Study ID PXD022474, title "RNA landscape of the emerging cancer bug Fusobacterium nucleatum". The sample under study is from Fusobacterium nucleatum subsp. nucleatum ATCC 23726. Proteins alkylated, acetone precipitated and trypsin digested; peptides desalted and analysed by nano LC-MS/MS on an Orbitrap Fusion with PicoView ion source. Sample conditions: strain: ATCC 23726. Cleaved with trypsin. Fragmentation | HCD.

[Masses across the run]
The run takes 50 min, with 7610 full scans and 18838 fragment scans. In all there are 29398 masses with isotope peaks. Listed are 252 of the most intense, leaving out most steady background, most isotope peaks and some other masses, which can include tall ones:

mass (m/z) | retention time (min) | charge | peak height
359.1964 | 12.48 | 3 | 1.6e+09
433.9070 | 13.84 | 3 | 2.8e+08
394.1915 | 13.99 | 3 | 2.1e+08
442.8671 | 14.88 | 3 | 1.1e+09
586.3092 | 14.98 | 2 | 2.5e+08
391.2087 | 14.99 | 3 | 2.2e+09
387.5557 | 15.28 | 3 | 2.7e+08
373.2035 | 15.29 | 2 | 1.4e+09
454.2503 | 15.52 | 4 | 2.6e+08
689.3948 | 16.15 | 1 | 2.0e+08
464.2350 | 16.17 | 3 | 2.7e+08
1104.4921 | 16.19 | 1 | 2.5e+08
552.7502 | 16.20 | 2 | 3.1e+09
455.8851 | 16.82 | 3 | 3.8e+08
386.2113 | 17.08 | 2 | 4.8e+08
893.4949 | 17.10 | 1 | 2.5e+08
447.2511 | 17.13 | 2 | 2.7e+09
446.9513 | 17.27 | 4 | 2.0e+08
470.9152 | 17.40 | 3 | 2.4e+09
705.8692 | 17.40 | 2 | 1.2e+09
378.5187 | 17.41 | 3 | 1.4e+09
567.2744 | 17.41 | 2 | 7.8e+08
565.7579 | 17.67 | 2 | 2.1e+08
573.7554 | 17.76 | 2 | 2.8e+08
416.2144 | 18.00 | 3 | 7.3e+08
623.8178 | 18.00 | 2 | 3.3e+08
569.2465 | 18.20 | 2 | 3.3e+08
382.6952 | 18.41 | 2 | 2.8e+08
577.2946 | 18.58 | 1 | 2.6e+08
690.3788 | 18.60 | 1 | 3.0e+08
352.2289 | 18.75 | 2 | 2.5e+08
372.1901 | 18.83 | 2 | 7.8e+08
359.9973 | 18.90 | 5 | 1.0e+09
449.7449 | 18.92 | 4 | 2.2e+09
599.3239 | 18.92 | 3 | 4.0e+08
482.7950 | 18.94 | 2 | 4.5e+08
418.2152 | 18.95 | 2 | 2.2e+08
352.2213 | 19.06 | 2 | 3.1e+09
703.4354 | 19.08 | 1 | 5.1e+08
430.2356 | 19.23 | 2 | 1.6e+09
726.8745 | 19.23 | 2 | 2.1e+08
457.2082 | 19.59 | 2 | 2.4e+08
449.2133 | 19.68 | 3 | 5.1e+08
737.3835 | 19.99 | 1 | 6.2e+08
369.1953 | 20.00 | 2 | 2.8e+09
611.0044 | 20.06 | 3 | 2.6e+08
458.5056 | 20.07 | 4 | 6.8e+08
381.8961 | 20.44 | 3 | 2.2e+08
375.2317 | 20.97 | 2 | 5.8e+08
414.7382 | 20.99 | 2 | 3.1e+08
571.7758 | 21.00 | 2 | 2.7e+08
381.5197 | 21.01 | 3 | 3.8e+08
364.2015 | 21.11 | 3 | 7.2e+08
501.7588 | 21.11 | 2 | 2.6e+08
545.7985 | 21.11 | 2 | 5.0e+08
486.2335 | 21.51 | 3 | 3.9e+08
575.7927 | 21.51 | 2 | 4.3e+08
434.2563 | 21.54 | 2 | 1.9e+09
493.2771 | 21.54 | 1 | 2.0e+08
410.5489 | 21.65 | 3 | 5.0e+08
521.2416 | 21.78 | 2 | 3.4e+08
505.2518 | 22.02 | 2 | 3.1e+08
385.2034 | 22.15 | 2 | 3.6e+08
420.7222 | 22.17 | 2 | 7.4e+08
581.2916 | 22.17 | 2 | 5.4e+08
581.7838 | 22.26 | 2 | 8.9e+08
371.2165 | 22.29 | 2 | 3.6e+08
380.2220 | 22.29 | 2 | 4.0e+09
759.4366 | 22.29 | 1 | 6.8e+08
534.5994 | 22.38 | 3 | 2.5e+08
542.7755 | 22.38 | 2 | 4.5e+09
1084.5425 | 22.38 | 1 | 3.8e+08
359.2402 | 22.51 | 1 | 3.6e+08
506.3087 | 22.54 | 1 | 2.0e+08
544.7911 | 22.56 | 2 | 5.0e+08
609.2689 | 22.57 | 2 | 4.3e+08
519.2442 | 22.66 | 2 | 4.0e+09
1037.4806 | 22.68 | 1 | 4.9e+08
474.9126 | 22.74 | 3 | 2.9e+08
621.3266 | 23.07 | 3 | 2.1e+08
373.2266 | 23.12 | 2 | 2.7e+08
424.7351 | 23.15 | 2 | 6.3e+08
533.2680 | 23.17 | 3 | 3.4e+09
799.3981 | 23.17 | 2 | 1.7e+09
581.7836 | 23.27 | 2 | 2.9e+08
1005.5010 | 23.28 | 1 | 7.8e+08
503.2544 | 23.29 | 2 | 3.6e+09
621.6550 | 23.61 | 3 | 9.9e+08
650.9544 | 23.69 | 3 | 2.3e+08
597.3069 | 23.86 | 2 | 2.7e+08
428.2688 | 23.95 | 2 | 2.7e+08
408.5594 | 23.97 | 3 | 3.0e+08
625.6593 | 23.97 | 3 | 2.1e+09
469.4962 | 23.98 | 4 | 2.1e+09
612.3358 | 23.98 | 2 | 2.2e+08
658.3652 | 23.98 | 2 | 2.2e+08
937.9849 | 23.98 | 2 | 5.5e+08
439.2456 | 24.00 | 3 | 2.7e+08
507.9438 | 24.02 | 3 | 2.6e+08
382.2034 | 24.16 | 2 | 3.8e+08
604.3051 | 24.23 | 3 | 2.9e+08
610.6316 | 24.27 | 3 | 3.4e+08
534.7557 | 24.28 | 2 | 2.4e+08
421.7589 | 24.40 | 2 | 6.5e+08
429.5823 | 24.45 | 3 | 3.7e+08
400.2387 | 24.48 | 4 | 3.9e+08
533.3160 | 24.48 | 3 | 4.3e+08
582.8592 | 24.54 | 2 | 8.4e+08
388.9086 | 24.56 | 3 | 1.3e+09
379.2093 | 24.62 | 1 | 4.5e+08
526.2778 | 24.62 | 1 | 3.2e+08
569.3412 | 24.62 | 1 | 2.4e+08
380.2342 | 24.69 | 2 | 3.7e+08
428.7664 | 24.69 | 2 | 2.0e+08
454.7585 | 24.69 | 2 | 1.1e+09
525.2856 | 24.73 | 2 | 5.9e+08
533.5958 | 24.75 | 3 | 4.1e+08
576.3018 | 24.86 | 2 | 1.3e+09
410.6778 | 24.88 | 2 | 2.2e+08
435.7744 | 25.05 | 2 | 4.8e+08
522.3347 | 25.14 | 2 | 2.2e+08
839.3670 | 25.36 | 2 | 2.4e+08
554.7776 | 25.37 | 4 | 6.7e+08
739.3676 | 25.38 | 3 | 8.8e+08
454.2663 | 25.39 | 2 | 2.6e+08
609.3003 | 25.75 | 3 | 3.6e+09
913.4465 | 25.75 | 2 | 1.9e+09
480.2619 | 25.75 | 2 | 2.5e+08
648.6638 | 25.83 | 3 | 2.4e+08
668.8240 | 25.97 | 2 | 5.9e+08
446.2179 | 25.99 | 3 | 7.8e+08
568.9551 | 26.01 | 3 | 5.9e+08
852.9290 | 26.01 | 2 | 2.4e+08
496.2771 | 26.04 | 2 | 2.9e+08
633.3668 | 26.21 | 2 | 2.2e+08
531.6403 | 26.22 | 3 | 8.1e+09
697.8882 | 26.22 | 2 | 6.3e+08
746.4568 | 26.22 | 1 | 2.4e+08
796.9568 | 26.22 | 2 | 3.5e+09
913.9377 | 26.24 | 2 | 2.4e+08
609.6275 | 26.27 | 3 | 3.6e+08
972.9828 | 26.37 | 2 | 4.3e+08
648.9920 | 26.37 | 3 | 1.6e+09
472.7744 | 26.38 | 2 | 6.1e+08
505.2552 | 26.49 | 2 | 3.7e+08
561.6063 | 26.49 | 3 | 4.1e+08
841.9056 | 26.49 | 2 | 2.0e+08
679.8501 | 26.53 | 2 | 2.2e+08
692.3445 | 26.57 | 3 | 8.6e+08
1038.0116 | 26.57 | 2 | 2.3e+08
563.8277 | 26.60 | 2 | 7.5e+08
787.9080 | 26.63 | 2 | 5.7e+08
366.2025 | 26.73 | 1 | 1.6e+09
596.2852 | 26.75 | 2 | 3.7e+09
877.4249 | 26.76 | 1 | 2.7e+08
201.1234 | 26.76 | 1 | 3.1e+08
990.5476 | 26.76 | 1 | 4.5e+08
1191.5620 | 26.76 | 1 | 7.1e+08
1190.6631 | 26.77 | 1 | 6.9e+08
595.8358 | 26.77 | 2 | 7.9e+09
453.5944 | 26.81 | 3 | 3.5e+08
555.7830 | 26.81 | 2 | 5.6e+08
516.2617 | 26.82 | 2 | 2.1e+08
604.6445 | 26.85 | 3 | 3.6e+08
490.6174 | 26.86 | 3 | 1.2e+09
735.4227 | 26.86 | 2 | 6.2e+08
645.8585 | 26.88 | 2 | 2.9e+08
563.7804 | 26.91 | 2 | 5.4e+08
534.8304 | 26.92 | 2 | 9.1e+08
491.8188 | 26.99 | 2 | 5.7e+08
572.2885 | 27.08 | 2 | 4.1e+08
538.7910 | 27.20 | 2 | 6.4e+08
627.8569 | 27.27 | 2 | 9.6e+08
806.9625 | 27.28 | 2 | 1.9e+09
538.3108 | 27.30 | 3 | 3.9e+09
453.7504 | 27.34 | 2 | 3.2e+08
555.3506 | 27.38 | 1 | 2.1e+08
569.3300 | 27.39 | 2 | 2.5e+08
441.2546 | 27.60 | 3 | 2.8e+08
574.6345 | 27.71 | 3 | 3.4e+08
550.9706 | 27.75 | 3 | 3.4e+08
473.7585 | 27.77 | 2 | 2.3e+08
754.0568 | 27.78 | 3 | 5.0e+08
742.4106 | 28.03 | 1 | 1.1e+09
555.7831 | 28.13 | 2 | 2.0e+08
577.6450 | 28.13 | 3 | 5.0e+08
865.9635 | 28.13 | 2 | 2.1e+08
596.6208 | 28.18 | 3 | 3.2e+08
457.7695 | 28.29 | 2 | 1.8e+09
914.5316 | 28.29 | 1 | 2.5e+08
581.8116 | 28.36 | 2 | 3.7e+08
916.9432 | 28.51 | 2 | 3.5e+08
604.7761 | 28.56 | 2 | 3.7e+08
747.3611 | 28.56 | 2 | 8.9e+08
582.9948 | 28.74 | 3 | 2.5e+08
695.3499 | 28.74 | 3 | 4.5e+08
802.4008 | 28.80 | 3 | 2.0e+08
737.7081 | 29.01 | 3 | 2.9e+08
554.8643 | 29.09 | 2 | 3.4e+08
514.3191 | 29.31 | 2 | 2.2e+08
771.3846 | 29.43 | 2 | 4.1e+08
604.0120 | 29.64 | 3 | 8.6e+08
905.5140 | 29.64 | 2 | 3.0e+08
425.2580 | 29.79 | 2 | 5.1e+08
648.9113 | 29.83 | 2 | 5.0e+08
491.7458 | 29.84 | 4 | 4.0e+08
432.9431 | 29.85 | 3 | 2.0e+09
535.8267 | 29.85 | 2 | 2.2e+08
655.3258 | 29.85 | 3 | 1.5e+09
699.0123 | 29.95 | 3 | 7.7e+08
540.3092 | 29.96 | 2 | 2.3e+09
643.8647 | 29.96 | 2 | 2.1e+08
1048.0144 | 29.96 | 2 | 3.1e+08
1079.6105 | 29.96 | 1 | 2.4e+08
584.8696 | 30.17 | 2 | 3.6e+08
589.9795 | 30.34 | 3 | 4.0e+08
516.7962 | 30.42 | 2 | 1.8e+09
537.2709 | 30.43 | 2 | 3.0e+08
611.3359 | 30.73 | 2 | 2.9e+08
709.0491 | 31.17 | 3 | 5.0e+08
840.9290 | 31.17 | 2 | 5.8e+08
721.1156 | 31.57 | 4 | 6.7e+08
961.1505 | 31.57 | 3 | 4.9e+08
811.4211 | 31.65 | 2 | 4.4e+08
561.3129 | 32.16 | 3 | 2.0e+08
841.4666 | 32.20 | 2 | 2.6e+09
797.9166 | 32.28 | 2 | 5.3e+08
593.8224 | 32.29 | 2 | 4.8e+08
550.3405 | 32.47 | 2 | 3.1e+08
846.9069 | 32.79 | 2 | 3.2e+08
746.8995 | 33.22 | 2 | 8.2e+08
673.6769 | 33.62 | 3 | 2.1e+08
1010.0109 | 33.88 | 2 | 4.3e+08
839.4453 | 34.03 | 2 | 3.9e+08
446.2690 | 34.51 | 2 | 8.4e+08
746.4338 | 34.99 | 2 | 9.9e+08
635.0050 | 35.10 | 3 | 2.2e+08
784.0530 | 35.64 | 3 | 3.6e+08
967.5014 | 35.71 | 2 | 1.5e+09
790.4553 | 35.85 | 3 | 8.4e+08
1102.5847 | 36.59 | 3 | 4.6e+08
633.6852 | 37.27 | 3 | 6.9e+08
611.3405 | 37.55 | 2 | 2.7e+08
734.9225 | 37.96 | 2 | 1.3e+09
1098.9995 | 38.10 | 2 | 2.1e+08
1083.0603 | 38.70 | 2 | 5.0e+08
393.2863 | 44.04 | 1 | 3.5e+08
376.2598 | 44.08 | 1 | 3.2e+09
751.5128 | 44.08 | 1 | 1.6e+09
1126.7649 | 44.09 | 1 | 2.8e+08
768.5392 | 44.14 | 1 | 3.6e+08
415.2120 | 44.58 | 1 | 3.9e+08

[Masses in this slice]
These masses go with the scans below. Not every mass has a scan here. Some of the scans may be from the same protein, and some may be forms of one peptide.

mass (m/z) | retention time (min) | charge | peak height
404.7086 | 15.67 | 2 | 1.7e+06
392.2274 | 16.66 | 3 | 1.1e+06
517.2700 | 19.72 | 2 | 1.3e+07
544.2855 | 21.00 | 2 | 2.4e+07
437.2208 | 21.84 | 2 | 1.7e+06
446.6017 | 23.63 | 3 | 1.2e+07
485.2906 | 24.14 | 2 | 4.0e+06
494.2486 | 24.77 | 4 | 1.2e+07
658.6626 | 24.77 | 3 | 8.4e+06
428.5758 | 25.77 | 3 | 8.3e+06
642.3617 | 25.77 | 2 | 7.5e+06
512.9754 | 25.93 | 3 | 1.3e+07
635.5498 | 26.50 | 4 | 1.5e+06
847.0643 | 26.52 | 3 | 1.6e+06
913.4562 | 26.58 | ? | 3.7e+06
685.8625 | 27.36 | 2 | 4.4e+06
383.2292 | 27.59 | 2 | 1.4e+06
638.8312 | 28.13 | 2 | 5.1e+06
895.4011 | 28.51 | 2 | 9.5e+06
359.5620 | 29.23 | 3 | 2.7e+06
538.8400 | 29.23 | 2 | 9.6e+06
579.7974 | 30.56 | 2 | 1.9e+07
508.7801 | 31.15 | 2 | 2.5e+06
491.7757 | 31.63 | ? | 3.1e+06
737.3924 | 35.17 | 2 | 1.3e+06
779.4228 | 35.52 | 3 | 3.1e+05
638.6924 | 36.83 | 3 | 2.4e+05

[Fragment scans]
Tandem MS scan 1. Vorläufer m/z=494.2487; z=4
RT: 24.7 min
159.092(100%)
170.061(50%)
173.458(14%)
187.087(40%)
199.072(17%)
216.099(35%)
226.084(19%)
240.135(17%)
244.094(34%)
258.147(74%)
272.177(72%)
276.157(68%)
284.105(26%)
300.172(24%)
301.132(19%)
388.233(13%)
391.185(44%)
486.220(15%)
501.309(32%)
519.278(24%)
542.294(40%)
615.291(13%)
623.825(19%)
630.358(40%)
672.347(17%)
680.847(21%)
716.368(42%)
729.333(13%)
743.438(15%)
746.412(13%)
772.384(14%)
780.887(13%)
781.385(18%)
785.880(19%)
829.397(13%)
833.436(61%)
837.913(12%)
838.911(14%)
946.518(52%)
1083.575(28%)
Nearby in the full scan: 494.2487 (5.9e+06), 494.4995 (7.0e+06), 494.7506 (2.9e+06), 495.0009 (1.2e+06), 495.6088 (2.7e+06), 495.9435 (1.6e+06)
Shortlist:
* LWNEANYHLSNLKDEK - firm, 99%
Source protein: Cyclically-permuted mutarotase family protein (HMPREF0397_0509, D5RBC4)
Peak annotations: Imm-W at 159.09; y(2)-18 at 258.15; a(2) at 272.18; y(2) at 276.16; y(7) at 833.44; y(8) at 946.52; y(3) at 391.19; y(12)^2 at 716.37; y(3)-18^2 at 187.09; y(9)^2 at 542.29; internal NE-28 at 216.10; internal NE at 244.09; y(9) at 1083.58; b(2) at 300.17; y(4) at 519.28; y(11)^2 at 680.85; internal NE-18 at 226.08; internal WN at 301.13; y(10)^2 at 623.83; y(13)^2+i at 781.39; y(13)-17^2 at 772.38; y(14)-17^2 at 829.40; y(6) at 746.41; y(13)^2 at 780.89; y(14)^2 at 837.91

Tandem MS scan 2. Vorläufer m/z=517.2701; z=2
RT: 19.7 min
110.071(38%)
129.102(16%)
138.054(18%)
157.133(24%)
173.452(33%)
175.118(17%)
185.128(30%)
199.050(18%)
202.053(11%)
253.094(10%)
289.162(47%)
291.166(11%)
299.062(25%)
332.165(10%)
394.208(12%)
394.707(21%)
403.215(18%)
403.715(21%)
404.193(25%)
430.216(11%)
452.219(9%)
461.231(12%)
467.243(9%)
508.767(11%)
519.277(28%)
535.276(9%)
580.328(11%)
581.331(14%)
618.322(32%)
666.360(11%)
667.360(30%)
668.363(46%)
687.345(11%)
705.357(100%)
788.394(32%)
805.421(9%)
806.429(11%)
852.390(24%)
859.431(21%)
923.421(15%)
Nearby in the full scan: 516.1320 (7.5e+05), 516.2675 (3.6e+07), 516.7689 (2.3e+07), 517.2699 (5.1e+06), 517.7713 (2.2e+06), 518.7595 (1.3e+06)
Shortlist: unknown

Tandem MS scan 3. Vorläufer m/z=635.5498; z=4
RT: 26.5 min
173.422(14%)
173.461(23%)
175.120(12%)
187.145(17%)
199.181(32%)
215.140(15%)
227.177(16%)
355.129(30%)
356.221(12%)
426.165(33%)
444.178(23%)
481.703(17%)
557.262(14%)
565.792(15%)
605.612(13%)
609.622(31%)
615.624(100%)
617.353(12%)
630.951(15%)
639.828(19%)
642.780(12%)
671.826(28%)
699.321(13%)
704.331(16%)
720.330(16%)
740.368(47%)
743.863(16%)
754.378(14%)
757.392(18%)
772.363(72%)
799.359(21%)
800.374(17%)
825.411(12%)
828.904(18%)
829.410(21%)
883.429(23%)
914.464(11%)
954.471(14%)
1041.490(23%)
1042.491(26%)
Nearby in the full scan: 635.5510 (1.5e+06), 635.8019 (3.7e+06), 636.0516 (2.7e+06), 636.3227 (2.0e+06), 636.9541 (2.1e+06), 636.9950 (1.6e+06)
Shortlist:
* EENAIYYLGGSPDSEHM(+15.99)RDVLK - good, 90%
Source protein: Cyclically-permuted mutarotase family protein (HMPREF0397_0509, D5RBC4)
Peak annotations: y(14)^2 at 772.36; y(14)-64^2 at 740.37; b(4)-18 at 426.17; b(3)-18 at 355.13; y(11)^2 at 671.83; b(4) at 444.18; y(15)^2+i at 829.41; y(11)-64^2 at 639.83; y(15)^2 at 828.90; b(6) at 720.33; y(13)^2 at 743.86; y(9)^2 at 565.79; b(5) at 557.26

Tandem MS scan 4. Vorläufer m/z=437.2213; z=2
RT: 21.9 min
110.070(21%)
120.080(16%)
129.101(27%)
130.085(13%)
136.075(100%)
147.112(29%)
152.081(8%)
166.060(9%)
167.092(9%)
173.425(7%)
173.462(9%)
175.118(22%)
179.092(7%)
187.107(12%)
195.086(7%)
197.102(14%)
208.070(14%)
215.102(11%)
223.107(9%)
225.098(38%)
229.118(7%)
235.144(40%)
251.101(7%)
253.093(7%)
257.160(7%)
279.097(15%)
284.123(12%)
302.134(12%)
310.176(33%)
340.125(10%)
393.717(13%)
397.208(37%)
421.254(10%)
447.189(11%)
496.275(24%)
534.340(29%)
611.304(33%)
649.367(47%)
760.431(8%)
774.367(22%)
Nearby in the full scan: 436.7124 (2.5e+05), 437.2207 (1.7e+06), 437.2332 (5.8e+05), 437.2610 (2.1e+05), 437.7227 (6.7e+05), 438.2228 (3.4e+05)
Shortlist:
* VYDVSYK - firm, 99%
Source protein: Uncharacterized protein (HMPREF0397_1661, D5REM6)
Peak annotations: Imm-Y at 136.08; a(2) at 235.14; y(3) at 397.21; y(5) at 611.30; y(2) at 310.18; y(1) at 147.11; y(1)-18 at 129.10; y(4) at 496.28; y(6) at 774.37; internal YD at 279.10; y(1)-17 at 130.09; internal DVS at 302.13; internal VS at 187.11; internal DVS-18 at 284.12; internal DV at 215.10; internal SY-28 at 223.11; internal SY at 251.10
Another precursor seems to contribute: SHDIFVR (2+), giving y(1) at 175.12; b(2) at 225.10; b(3) at 340.13; y(3) at 421.25; y(4) at 534.34; y(5) at 649.37

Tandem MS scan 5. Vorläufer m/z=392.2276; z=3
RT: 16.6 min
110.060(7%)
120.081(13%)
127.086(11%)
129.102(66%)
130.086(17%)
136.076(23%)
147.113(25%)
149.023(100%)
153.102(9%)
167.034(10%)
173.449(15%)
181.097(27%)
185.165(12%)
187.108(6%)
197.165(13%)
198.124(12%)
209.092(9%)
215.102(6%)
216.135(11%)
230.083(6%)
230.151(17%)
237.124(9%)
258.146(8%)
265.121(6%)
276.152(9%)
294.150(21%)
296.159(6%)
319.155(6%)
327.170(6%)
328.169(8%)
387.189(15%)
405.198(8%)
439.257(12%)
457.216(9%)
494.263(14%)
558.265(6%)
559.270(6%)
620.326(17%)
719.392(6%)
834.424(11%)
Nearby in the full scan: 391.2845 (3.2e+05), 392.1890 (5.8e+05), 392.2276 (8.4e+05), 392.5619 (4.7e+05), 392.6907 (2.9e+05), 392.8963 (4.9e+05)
Shortlist:
* KIVDVSKEEK - firm, 99%
Source protein: Uncharacterized protein (HMPREF0397_1661, D5REM6)
Peak annotations: y(1)-18 at 129.10; y(1) at 147.11; y(5) at 620.33; y(1)-17 at 130.09; y(3)-18 at 387.19; b(4)-17 at 439.26; y(7) at 834.42; y(2) at 276.15; y(2)-18 at 258.15; y(3) at 405.20; y(6) at 719.39

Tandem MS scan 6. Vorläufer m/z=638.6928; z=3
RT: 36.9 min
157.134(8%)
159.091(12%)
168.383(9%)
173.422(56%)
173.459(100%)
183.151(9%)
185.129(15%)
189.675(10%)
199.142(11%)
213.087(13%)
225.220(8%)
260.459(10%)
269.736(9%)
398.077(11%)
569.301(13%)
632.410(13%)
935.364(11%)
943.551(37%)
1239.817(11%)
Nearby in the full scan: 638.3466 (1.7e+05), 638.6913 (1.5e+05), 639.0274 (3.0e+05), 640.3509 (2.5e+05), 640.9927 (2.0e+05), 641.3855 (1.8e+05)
Shortlist:
* IALANDLM(+15.99)LPDVALLSTK - tentative, 60%
Source protein: Alcohol dehydrogenase, iron-dependent (adh, D5REA9), if the peptide is right
Peak annotations: y(9) at 943.55; b(2) at 185.13; y(6) at 632.41; a(2) at 157.13

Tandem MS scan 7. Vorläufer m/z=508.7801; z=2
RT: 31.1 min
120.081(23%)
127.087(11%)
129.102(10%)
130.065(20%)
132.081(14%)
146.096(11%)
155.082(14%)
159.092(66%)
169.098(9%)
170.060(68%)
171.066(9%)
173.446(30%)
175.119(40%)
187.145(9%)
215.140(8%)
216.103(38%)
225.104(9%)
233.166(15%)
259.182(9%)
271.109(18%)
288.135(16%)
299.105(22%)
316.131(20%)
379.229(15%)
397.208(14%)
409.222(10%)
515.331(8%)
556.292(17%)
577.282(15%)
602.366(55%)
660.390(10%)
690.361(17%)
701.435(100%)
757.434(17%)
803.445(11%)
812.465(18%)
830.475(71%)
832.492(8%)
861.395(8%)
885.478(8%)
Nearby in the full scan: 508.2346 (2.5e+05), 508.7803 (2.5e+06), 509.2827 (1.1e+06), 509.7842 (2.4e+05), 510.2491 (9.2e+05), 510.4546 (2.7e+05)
Shortlist:
* WEVSNLIR - firm, 99%
Source protein: Inner membrane protein CreD (HMPREF0397_1237, D5RDF2)
Peak annotations: y(6) at 701.44; y(7) at 830.48; Imm-W at 159.09; y(5) at 602.37; y(1) at 175.12; b(2) at 316.13; y(7)-18 at 812.47; a(2) at 288.14; y(4) at 515.33

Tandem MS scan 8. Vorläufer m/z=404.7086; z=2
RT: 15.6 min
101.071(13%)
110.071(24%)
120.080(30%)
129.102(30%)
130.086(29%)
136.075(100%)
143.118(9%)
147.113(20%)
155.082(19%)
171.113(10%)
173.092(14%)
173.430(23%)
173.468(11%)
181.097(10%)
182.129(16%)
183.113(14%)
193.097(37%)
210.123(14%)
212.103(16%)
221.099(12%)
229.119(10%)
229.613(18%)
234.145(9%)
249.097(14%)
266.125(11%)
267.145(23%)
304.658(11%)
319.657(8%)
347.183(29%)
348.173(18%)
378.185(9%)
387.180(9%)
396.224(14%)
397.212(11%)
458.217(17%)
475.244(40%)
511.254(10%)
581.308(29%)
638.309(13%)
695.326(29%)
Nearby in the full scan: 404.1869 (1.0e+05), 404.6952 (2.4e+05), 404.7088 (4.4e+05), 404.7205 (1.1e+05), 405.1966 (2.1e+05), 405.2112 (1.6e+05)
Shortlist: unassigned

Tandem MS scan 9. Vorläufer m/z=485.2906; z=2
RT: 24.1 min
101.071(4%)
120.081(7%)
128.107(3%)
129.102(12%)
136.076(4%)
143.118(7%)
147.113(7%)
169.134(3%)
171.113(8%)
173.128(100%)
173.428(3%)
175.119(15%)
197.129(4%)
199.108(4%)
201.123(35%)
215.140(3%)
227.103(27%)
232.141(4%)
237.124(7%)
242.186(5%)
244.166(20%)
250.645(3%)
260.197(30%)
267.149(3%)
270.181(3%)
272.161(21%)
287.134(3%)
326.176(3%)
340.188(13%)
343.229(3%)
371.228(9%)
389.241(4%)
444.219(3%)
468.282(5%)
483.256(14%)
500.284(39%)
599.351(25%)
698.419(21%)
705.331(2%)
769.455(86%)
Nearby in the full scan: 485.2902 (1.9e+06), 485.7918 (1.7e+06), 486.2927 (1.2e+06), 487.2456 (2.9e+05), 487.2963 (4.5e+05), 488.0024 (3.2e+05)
Shortlist:
* TVAVVPVER - firm, 99%
Source protein: Inner membrane protein CreD (HMPREF0397_1237, D5RDF2)
Peak annotations: a(2) at 173.13; y(7) at 769.46; y(4) at 500.28; b(2) at 201.12; y(5) at 599.35; y(6) at 698.42; b(3) at 272.16; a(3) at 244.17; y(1) at 175.12; y(4)-17 at 483.26; b(4) at 371.23; internal VA at 171.11; internal VA-28 at 143.12; internal VP at 197.13; y(4)^2 at 250.65; internal VAV at 270.18; internal VP-28 at 169.13; y(2)-17 at 287.13

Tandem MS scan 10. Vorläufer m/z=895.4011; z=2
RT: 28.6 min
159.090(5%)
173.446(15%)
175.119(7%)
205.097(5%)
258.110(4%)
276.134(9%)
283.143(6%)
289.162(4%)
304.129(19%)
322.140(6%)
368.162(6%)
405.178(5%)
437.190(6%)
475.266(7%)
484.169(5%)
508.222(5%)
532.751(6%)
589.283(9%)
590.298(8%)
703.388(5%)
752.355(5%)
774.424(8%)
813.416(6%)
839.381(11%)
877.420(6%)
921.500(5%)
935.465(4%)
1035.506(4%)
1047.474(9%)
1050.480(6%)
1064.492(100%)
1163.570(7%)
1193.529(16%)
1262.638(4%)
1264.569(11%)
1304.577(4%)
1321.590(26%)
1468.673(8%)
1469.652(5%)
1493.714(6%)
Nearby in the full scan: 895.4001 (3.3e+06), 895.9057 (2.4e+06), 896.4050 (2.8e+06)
Shortlist:
* ASYFGAEPQSYNWNR - firm, 99%
Source protein: Cyclically-permuted mutarotase family protein (HMPREF0397_0509, D5RBC4)
Peak annotations: y(8) at 1064.49; y(11) at 1321.59; b(3)-18 at 304.13; y(9) at 1193.53; y(10) at 1264.57; y(6) at 839.38; y(8)-17 at 1047.47; internal FGA at 276.13; y(4) at 589.28; y(12) at 1468.67; y(1) at 175.12; b(3) at 322.14; y(8)^2 at 532.75; internal YFG at 368.16; internal FGAE at 405.18; b(5)-18 at 508.22; y(5) at 752.36; internal FG at 205.10; Imm-W at 159.09; y(2) at 289.16; internal GAE at 258.11; y(11)-17 at 1304.58

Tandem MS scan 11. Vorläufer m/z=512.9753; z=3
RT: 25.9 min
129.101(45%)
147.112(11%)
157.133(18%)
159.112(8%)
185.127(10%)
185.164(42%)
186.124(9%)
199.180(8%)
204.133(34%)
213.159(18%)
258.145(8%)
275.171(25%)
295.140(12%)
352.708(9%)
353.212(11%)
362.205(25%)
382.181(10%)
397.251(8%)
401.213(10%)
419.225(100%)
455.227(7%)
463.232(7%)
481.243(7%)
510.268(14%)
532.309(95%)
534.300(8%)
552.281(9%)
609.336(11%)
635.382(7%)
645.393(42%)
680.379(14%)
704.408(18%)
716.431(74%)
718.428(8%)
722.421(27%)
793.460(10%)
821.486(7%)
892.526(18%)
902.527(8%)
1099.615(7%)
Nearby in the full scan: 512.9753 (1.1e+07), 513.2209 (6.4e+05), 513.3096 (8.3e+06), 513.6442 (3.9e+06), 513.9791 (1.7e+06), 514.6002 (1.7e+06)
Shortlist:
* (+42.01)-TKHIIIVTGLSGAGK - good, 85%
* TK(+42.01)HIIIVTGLSGAGK - speculative, 5%
Too few site-determining ions to place the modification firmly.
Source protein: Nucleotide-binding protein FN1089 (FN1089, Q8REL1)
Peak annotations (top candidate): y(5) at 419.23; y(6) at 532.31; y(1)-18 at 129.10; y(2) at 204.13; y(3) at 275.17; y(1) at 147.11; y(5)-18 at 401.21; y(2)-18 at 186.12; y(10) at 902.53; y(3)-17 at 258.15; b(5) at 635.38

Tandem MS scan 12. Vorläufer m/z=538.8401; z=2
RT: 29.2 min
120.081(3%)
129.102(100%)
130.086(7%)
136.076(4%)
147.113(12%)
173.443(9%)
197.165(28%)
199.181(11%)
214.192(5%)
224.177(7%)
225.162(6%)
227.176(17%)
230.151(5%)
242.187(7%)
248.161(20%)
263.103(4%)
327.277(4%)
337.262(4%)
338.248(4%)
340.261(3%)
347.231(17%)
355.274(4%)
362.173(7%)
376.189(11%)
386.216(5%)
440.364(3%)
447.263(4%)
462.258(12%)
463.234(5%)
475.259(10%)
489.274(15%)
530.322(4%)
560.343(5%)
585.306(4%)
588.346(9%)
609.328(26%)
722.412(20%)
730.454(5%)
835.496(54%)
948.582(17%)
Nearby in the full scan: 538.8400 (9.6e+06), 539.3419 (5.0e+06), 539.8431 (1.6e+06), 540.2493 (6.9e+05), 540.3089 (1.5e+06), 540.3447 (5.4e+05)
Shortlist:
* KILIFDVTK - firm, 99%
Source protein: Cyclically-permuted mutarotase family protein (HMPREF0397_0509, D5RBC4)
Peak annotations: y(1)-18 at 129.10; y(7) at 835.50; y(5) at 609.33; y(6) at 722.41; y(2) at 248.16; y(3) at 347.23; y(8) at 948.58; internal IL at 227.18; internal LIFD at 489.27; y(1) at 147.11; y(4) at 462.26; internal IFD at 376.19; internal IL-28 at 199.18; internal IFDV at 475.26; y(1)-17 at 130.09; b(2) at 242.19; b(2)-18 at 224.18; internal FDV at 362.17; b(2)-17 at 225.16; b(6) at 730.45; a(2) at 214.19; y(2)-18 at 230.15; b(3) at 355.27; b(3)-17 at 338.25; b(3)-18 at 337.26; internal FD at 263.10; a(3) at 327.28; Imm-F at 120.08; internal ILI at 340.26

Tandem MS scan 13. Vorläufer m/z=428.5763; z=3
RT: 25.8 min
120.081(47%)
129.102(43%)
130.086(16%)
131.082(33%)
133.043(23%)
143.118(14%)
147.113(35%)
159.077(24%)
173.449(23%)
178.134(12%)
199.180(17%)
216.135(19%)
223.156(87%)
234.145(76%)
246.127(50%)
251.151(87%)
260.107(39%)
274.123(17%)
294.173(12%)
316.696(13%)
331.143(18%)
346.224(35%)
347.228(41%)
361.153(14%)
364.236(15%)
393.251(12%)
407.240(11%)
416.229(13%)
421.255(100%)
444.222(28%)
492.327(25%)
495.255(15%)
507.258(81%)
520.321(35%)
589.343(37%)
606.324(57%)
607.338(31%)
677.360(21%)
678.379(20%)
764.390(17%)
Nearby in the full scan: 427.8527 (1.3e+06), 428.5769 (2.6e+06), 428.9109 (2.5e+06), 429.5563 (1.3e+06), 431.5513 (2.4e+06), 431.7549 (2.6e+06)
Shortlist:
* HLLGVSAVC(+57.02)ISK - firm, 99%
Source protein: Bacterial extracellular solute-binding protein, family 7 (HMPREF0397_0438, D5RB53)
Peak annotations: b(4) at 421.26; a(2) at 223.16; b(2) at 251.15; y(4) at 507.26; y(2) at 234.15; y(5) at 606.32; internal C(+57.02)I-28 at 246.13; y(1)-18 at 129.10; y(3) at 347.23; internal VC(+57.02) at 260.11; b(6)-18 at 589.34; y(1) at 147.11; b(3)-18 at 346.22; b(5) at 520.32; internal SA-28 at 131.08; a(5) at 492.33; internal SA at 159.08; Imm-C(cam) at 133.04; y(6) at 677.36; y(2)-18 at 216.14; internal AVC(+57.02) at 331.14; y(7) at 764.39; internal C(+57.02)I at 274.12; y(1)-17 at 130.09; b(3) at 364.24; internal C(+57.02)IS at 361.15

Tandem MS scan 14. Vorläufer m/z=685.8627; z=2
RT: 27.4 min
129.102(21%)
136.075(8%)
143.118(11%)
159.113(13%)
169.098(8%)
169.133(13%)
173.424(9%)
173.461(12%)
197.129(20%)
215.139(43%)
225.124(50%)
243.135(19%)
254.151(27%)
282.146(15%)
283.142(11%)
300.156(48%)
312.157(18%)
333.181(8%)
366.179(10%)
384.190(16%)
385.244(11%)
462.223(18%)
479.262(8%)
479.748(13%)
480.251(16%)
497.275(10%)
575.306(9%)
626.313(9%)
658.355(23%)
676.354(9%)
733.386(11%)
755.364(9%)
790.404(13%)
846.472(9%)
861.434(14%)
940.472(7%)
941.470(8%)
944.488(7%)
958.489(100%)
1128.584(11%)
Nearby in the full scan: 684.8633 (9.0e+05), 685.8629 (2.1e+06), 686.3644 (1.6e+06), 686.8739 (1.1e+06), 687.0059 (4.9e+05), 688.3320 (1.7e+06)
Shortlist:
* ELGLPANTIEEGK - firm, 99%
Source protein: Alcohol dehydrogenase, iron-dependent (adh, D5REA9)
Peak annotations: y(9) at 958.49; b(2)-18 at 225.12; b(3) at 300.16; a(2) at 215.14; y(1)-18 at 129.10; b(2) at 243.14; y(4) at 462.22; internal PANT at 384.19; b(3)-18 at 282.15; y(8) at 861.43; y(7) at 790.40; y(9)^2 at 479.75; internal PAN at 283.14; y(11) at 1128.58; internal PANTI at 497.28; y(5) at 575.31; internal PANTIE at 626.31; y(6) at 676.35; y(3) at 333.18; y(9)-17 at 941.47; internal PA at 169.10; y(9)-18 at 940.47

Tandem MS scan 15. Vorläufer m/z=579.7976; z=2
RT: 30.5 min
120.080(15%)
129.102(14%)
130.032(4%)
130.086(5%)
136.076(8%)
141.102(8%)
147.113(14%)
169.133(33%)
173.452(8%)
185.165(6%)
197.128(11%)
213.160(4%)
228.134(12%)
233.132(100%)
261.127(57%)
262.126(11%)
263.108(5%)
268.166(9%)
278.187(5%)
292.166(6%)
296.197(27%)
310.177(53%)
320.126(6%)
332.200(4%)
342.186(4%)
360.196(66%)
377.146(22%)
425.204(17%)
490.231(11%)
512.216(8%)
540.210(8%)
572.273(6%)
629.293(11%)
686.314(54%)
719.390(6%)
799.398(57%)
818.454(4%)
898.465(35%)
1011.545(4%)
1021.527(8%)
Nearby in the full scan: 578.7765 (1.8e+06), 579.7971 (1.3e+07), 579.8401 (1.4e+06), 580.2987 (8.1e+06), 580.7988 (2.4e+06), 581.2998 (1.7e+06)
Shortlist:
* M(+15.99)LVIGGFDYK - firm, 99%
Source protein: Cyclically-permuted mutarotase family protein (HMPREF0397_0509, D5RBC4)
Peak annotations: a(2) at 233.13; b(3) at 360.20; b(2) at 261.13; y(7) at 799.40; y(6) at 686.31; y(2) at 310.18; y(8) at 898.47; b(3)-64 at 296.20; internal GGFD at 377.15; y(3) at 425.20; Imm-F at 120.08; y(1)-18 at 129.10; y(1) at 147.11; internal IGG at 228.13; b(2)-64 at 197.13; y(5) at 629.29; Imm-Y at 136.08; internal LV-28 at 185.17; y(4) at 572.27; internal GFD at 320.13; y(2)-18 at 292.17; y(1)-17 at 130.09; y(9) at 1011.55; a(3) at 332.20; internal LV at 213.16; b(3)-18 at 342.19

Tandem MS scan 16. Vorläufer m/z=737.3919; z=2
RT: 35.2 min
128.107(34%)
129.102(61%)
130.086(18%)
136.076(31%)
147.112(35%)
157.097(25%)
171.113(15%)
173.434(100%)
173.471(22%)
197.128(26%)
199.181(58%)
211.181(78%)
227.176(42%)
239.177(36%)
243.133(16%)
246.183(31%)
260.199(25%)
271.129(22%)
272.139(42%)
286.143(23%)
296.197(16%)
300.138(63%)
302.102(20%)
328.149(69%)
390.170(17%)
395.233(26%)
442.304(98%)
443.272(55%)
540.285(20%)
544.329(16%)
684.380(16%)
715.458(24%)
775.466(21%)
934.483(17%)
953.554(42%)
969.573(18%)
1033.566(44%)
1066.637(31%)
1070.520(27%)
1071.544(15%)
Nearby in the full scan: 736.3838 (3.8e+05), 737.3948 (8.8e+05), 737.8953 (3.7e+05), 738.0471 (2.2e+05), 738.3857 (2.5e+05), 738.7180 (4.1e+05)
Shortlist:
* (+26.02)-LVWDYAGSLPAQK - speculative, 35%
Source protein: Cyclically-permuted mutarotase family protein (HMPREF0397_0509, D5RBC4), if the peptide is right
Peak annotations: a(2) at 211.18; y(1)-18 at 129.10; b(2) at 239.18; y(1) at 147.11; Imm-Y at 136.08; b(4) at 540.29; y(1)-17 at 130.09; y(9) at 934.48

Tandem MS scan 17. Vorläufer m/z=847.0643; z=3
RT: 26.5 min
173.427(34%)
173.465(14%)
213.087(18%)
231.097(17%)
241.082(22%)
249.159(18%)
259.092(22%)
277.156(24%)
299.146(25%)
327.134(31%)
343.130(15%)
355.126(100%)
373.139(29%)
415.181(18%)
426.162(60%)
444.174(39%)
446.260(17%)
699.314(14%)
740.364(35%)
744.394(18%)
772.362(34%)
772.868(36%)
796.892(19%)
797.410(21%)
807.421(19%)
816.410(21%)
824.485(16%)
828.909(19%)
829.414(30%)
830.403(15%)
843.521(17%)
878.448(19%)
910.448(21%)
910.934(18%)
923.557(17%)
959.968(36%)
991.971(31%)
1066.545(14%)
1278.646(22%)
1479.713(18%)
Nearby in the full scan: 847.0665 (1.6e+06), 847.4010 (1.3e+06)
Same neutral mass as scan 3, at another charge and at about the same time. Shared peaks include scan 3's b(4), y(14)^2 and y(15)^2.
Shortlist:
* EENAIYYLGGSPDSEHM(+15.99)RDVLK - good, 90%
Source protein: Cyclically-permuted mutarotase family protein (HMPREF0397_0509, D5RBC4)
Peak annotations: b(3)-18 at 355.13; b(4)-18 at 426.16; b(4) at 444.17; y(14)^2+i at 772.87; y(17)-64^2 at 959.97; y(14)-64^2 at 740.36; y(14)^2 at 772.36; y(17)^2 at 991.97; y(15)^2+i at 829.41; b(3) at 373.14; b(2) at 259.09; b(2)-18 at 241.08; y(11)-64 at 1278.65; y(16)^2 at 910.45; y(15)^2 at 828.91; a(2) at 231.10

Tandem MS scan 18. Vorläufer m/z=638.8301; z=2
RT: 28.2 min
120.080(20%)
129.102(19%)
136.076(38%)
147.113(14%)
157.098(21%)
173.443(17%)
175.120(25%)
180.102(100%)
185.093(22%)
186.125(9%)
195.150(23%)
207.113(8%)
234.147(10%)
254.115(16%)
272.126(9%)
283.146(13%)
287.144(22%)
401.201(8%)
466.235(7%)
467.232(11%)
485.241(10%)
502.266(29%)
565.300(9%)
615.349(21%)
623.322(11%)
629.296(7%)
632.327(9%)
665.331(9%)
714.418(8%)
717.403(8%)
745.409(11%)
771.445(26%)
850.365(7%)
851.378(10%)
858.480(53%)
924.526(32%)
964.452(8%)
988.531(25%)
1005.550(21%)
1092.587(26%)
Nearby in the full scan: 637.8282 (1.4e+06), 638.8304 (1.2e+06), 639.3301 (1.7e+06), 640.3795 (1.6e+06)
Shortlist:
* SPSFSGVLPTER - firm, 99%
Source protein: Inner membrane protein CreD (HMPREF0397_1237, D5RDF2)
Peak annotations: y(8) at 858.48; y(4) at 502.27; y(10) at 1092.59; y(7) at 771.45; y(1) at 175.12; y(9)-17 at 988.53; b(2) at 185.09; y(5) at 615.35; a(2) at 157.10; y(9) at 1005.55; Imm-F at 120.08; b(3)-18 at 254.12; y(4)-17 at 485.24; b(3) at 272.13; y(6) at 714.42

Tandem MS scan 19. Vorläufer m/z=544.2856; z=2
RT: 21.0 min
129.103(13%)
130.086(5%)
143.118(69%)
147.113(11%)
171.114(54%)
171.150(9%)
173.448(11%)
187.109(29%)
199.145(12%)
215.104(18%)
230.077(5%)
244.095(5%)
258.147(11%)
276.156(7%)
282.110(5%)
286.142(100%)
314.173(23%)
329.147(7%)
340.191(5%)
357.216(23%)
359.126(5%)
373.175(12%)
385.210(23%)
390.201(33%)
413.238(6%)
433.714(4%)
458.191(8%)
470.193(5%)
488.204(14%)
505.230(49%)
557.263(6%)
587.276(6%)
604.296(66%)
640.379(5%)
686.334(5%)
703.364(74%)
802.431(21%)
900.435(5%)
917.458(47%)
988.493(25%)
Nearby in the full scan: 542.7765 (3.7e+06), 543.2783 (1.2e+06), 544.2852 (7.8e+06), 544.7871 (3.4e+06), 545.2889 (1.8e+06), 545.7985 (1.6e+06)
Shortlist:
* VADVVVDNEK - firm, 99%
Source protein: Cyclically-permuted mutarotase family protein (HMPREF0397_0509, D5RBC4)
Peak annotations: b(3) at 286.14; y(6) at 703.36; a(2) at 143.12; y(5) at 604.30; b(2) at 171.11; y(4) at 505.23; y(8) at 917.46; y(3) at 390.20; internal DV-28 at 187.11; y(9) at 988.49; internal DVV at 314.17; b(4) at 385.21; a(4) at 357.22; y(7) at 802.43; internal DV at 215.10; y(4)-17 at 488.20; y(1)-18 at 129.10; y(3)-17 at 373.18; internal VV at 199.15; a(3) at 258.15; y(1) at 147.11; internal VV-28 at 171.15; internal VDNE at 458.19; internal VDN at 329.15; y(2) at 276.16; internal DVVV at 413.24; y(5)-17 at 587.28; y(6)-17 at 686.33; internal NE at 244.10; y(8)-17 at 900.44; y(1)-17 at 130.09; internal DN at 230.08

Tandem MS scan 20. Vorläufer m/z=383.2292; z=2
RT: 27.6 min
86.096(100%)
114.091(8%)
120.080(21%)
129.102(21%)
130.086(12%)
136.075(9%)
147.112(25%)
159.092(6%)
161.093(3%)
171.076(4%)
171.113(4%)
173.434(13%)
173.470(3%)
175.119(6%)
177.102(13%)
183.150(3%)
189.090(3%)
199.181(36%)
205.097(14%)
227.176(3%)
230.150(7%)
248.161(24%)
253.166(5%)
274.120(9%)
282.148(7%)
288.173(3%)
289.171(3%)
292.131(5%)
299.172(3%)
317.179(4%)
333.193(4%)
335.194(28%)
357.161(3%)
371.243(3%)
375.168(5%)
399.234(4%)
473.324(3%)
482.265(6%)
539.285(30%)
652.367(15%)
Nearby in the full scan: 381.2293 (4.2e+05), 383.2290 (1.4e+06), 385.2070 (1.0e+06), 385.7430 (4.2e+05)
Shortlist:
* ILGFSTK - firm, 99%
Source protein: tRNA(Met) cytidine acetate ligase (tmcAL, Q8RFG6)
Peak annotations: Imm-L/I at 86.10; a(2) at 199.18; y(5) at 539.29; y(3) at 335.19; y(1) at 147.11; y(2) at 248.16; y(1)-18 at 129.10; Imm-F at 120.08; y(6) at 652.37; internal GF at 205.10; internal GF-28 at 177.10; y(1)-17 at 130.09; internal GFS-18 at 274.12; y(2)-18 at 230.15; y(4) at 482.27; internal GFS at 292.13; internal LG at 171.11; internal ST-18 at 171.08; y(3)-18 at 317.18; b(2) at 227.18; internal ST-28 at 161.09; internal ST at 189.09

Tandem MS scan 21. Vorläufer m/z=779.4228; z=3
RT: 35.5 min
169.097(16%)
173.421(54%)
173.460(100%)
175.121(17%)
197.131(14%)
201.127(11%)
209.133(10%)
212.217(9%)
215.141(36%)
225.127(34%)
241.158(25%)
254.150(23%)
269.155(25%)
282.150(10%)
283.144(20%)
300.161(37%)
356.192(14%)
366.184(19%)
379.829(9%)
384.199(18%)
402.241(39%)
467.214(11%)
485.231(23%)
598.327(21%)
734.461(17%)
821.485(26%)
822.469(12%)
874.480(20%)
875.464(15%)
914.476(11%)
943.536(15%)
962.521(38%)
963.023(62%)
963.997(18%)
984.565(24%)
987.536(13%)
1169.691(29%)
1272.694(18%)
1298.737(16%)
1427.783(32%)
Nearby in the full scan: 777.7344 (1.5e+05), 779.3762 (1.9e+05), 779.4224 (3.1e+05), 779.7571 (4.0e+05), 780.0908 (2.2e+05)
Relative to scan 14, this peptide measures about 965.54 Da heavier. Recurring here: scan 14's b(3). Moved by the same mass, divided by the ion's charge: that scan's y(3) to 1298.74 (y(11) here), y(4) to 1427.78 (y(12) here), y(9)^2 to 962.52 (y(17)^2 here).
Shortlist:
* ELGLPANTIEEGKYSLLSFVR - good, 90%
Source protein: Alcohol dehydrogenase, iron-dependent (adh, D5REA9)
Peak annotations: y(17)^2+i at 963.02; y(7)-18^2 at 402.24; y(17)^2 at 962.52; b(3) at 300.16; a(2) at 215.14; b(2)-18 at 225.13; y(12) at 1427.78; y(10) at 1169.69; y(7) at 821.49; y(8) at 984.57; internal PAN at 283.14; y(1) at 175.12; y(6) at 734.46; y(11) at 1298.74; b(3)-18 at 282.15

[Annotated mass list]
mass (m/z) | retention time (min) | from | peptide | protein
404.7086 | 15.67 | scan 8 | unlabelled | -
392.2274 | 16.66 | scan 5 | KIVDVSKEEK | Uncharacterized protein (D5REM6)
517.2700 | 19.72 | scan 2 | unlabelled | -
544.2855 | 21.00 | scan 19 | VADVVVDNEK | Cyclically-permuted mutarotase family protein (D5RBC4)
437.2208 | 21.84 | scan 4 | VYDVSYK | Uncharacterized protein (D5REM6)
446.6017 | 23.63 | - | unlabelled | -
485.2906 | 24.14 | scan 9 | TVAVVPVER | Inner membrane protein CreD (D5RDF2)
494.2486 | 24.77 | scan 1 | LWNEANYHLSNLKDEK | Cyclically-permuted mutarotase family protein (D5RBC4)
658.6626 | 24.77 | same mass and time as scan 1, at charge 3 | LWNEANYHLSNLKDEK | Cyclically-permuted mutarotase family protein (D5RBC4)
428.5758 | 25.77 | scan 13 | HLLGVSAVC(+57.02)ISK | Bacterial extracellular solute-binding protein, family 7 (D5RB53)
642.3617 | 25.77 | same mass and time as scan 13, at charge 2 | HLLGVSAVC(+57.02)ISK | Bacterial extracellular solute-binding protein, family 7 (D5RB53)
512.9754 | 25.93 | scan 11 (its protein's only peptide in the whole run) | (+42.01)-TKHIIIVTGLSGAGK (site uncertain) | FN1089 (rests on one peptide)
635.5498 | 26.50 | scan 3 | EENAIYYLGGSPDSEHM(+15.99)RDVLK | Cyclically-permuted mutarotase family protein (D5RBC4)
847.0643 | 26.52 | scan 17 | EENAIYYLGGSPDSEHM(+15.99)RDVLK | Cyclically-permuted mutarotase family protein (D5RBC4)
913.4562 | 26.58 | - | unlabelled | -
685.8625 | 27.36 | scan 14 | ELGLPANTIEEGK | adh
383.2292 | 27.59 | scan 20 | ILGFSTK | tmcAL
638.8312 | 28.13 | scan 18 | SPSFSGVLPTER | Inner membrane protein CreD (D5RDF2)
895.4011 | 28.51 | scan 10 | ASYFGAEPQSYNWNR | Cyclically-permuted mutarotase family protein (D5RBC4)
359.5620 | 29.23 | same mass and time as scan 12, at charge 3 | KILIFDVTK | Cyclically-permuted mutarotase family protein (D5RBC4)
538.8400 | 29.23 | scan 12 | KILIFDVTK | Cyclically-permuted mutarotase family protein (D5RBC4)
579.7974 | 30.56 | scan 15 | M(+15.99)LVIGGFDYK | Cyclically-permuted mutarotase family protein (D5RBC4)
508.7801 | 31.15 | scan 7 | WEVSNLIR | Inner membrane protein CreD (D5RDF2)
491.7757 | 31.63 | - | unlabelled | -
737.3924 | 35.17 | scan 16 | (+26.02)-LVWDYAGSLPAQK (only a guess) | Cyclically-permuted mutarotase family protein (D5RBC4), if the peptide is right
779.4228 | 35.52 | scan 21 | ELGLPANTIEEGKYSLLSFVR | adh
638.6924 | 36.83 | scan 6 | IALANDLM(+15.99)LPDVALLSTK (uncertain) | adh, if the peptide is right

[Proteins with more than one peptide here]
- Scans 1, 3, 10, 12, 15, 17 and 19: 6 peptides of Cyclically-permuted mutarotase family protein (HMPREF0397_0509, D5RBC4). These scans cover residues 120-141, 253-262, 278-303 and 309-332 of its 382 residues. Scan 16 may belong here too.
- Scans 4 and 5: 2 peptides of Uncharacterized protein (HMPREF0397_1661, D5REM6). These scans cover residues 72-88 of its 120 residues.
- Scans 7, 9 and 18: 3 peptides of Inner membrane protein CreD (HMPREF0397_1237, D5RDF2). These scans cover residues 92-100, 246-257 and 268-275 of its 472 residues.
- Scans 14 and 21: 2 peptides of Alcohol dehydrogenase, iron-dependent (adh, D5REA9). These scans cover residues 290-310 of its 372 residues. Scan 6 may belong here too.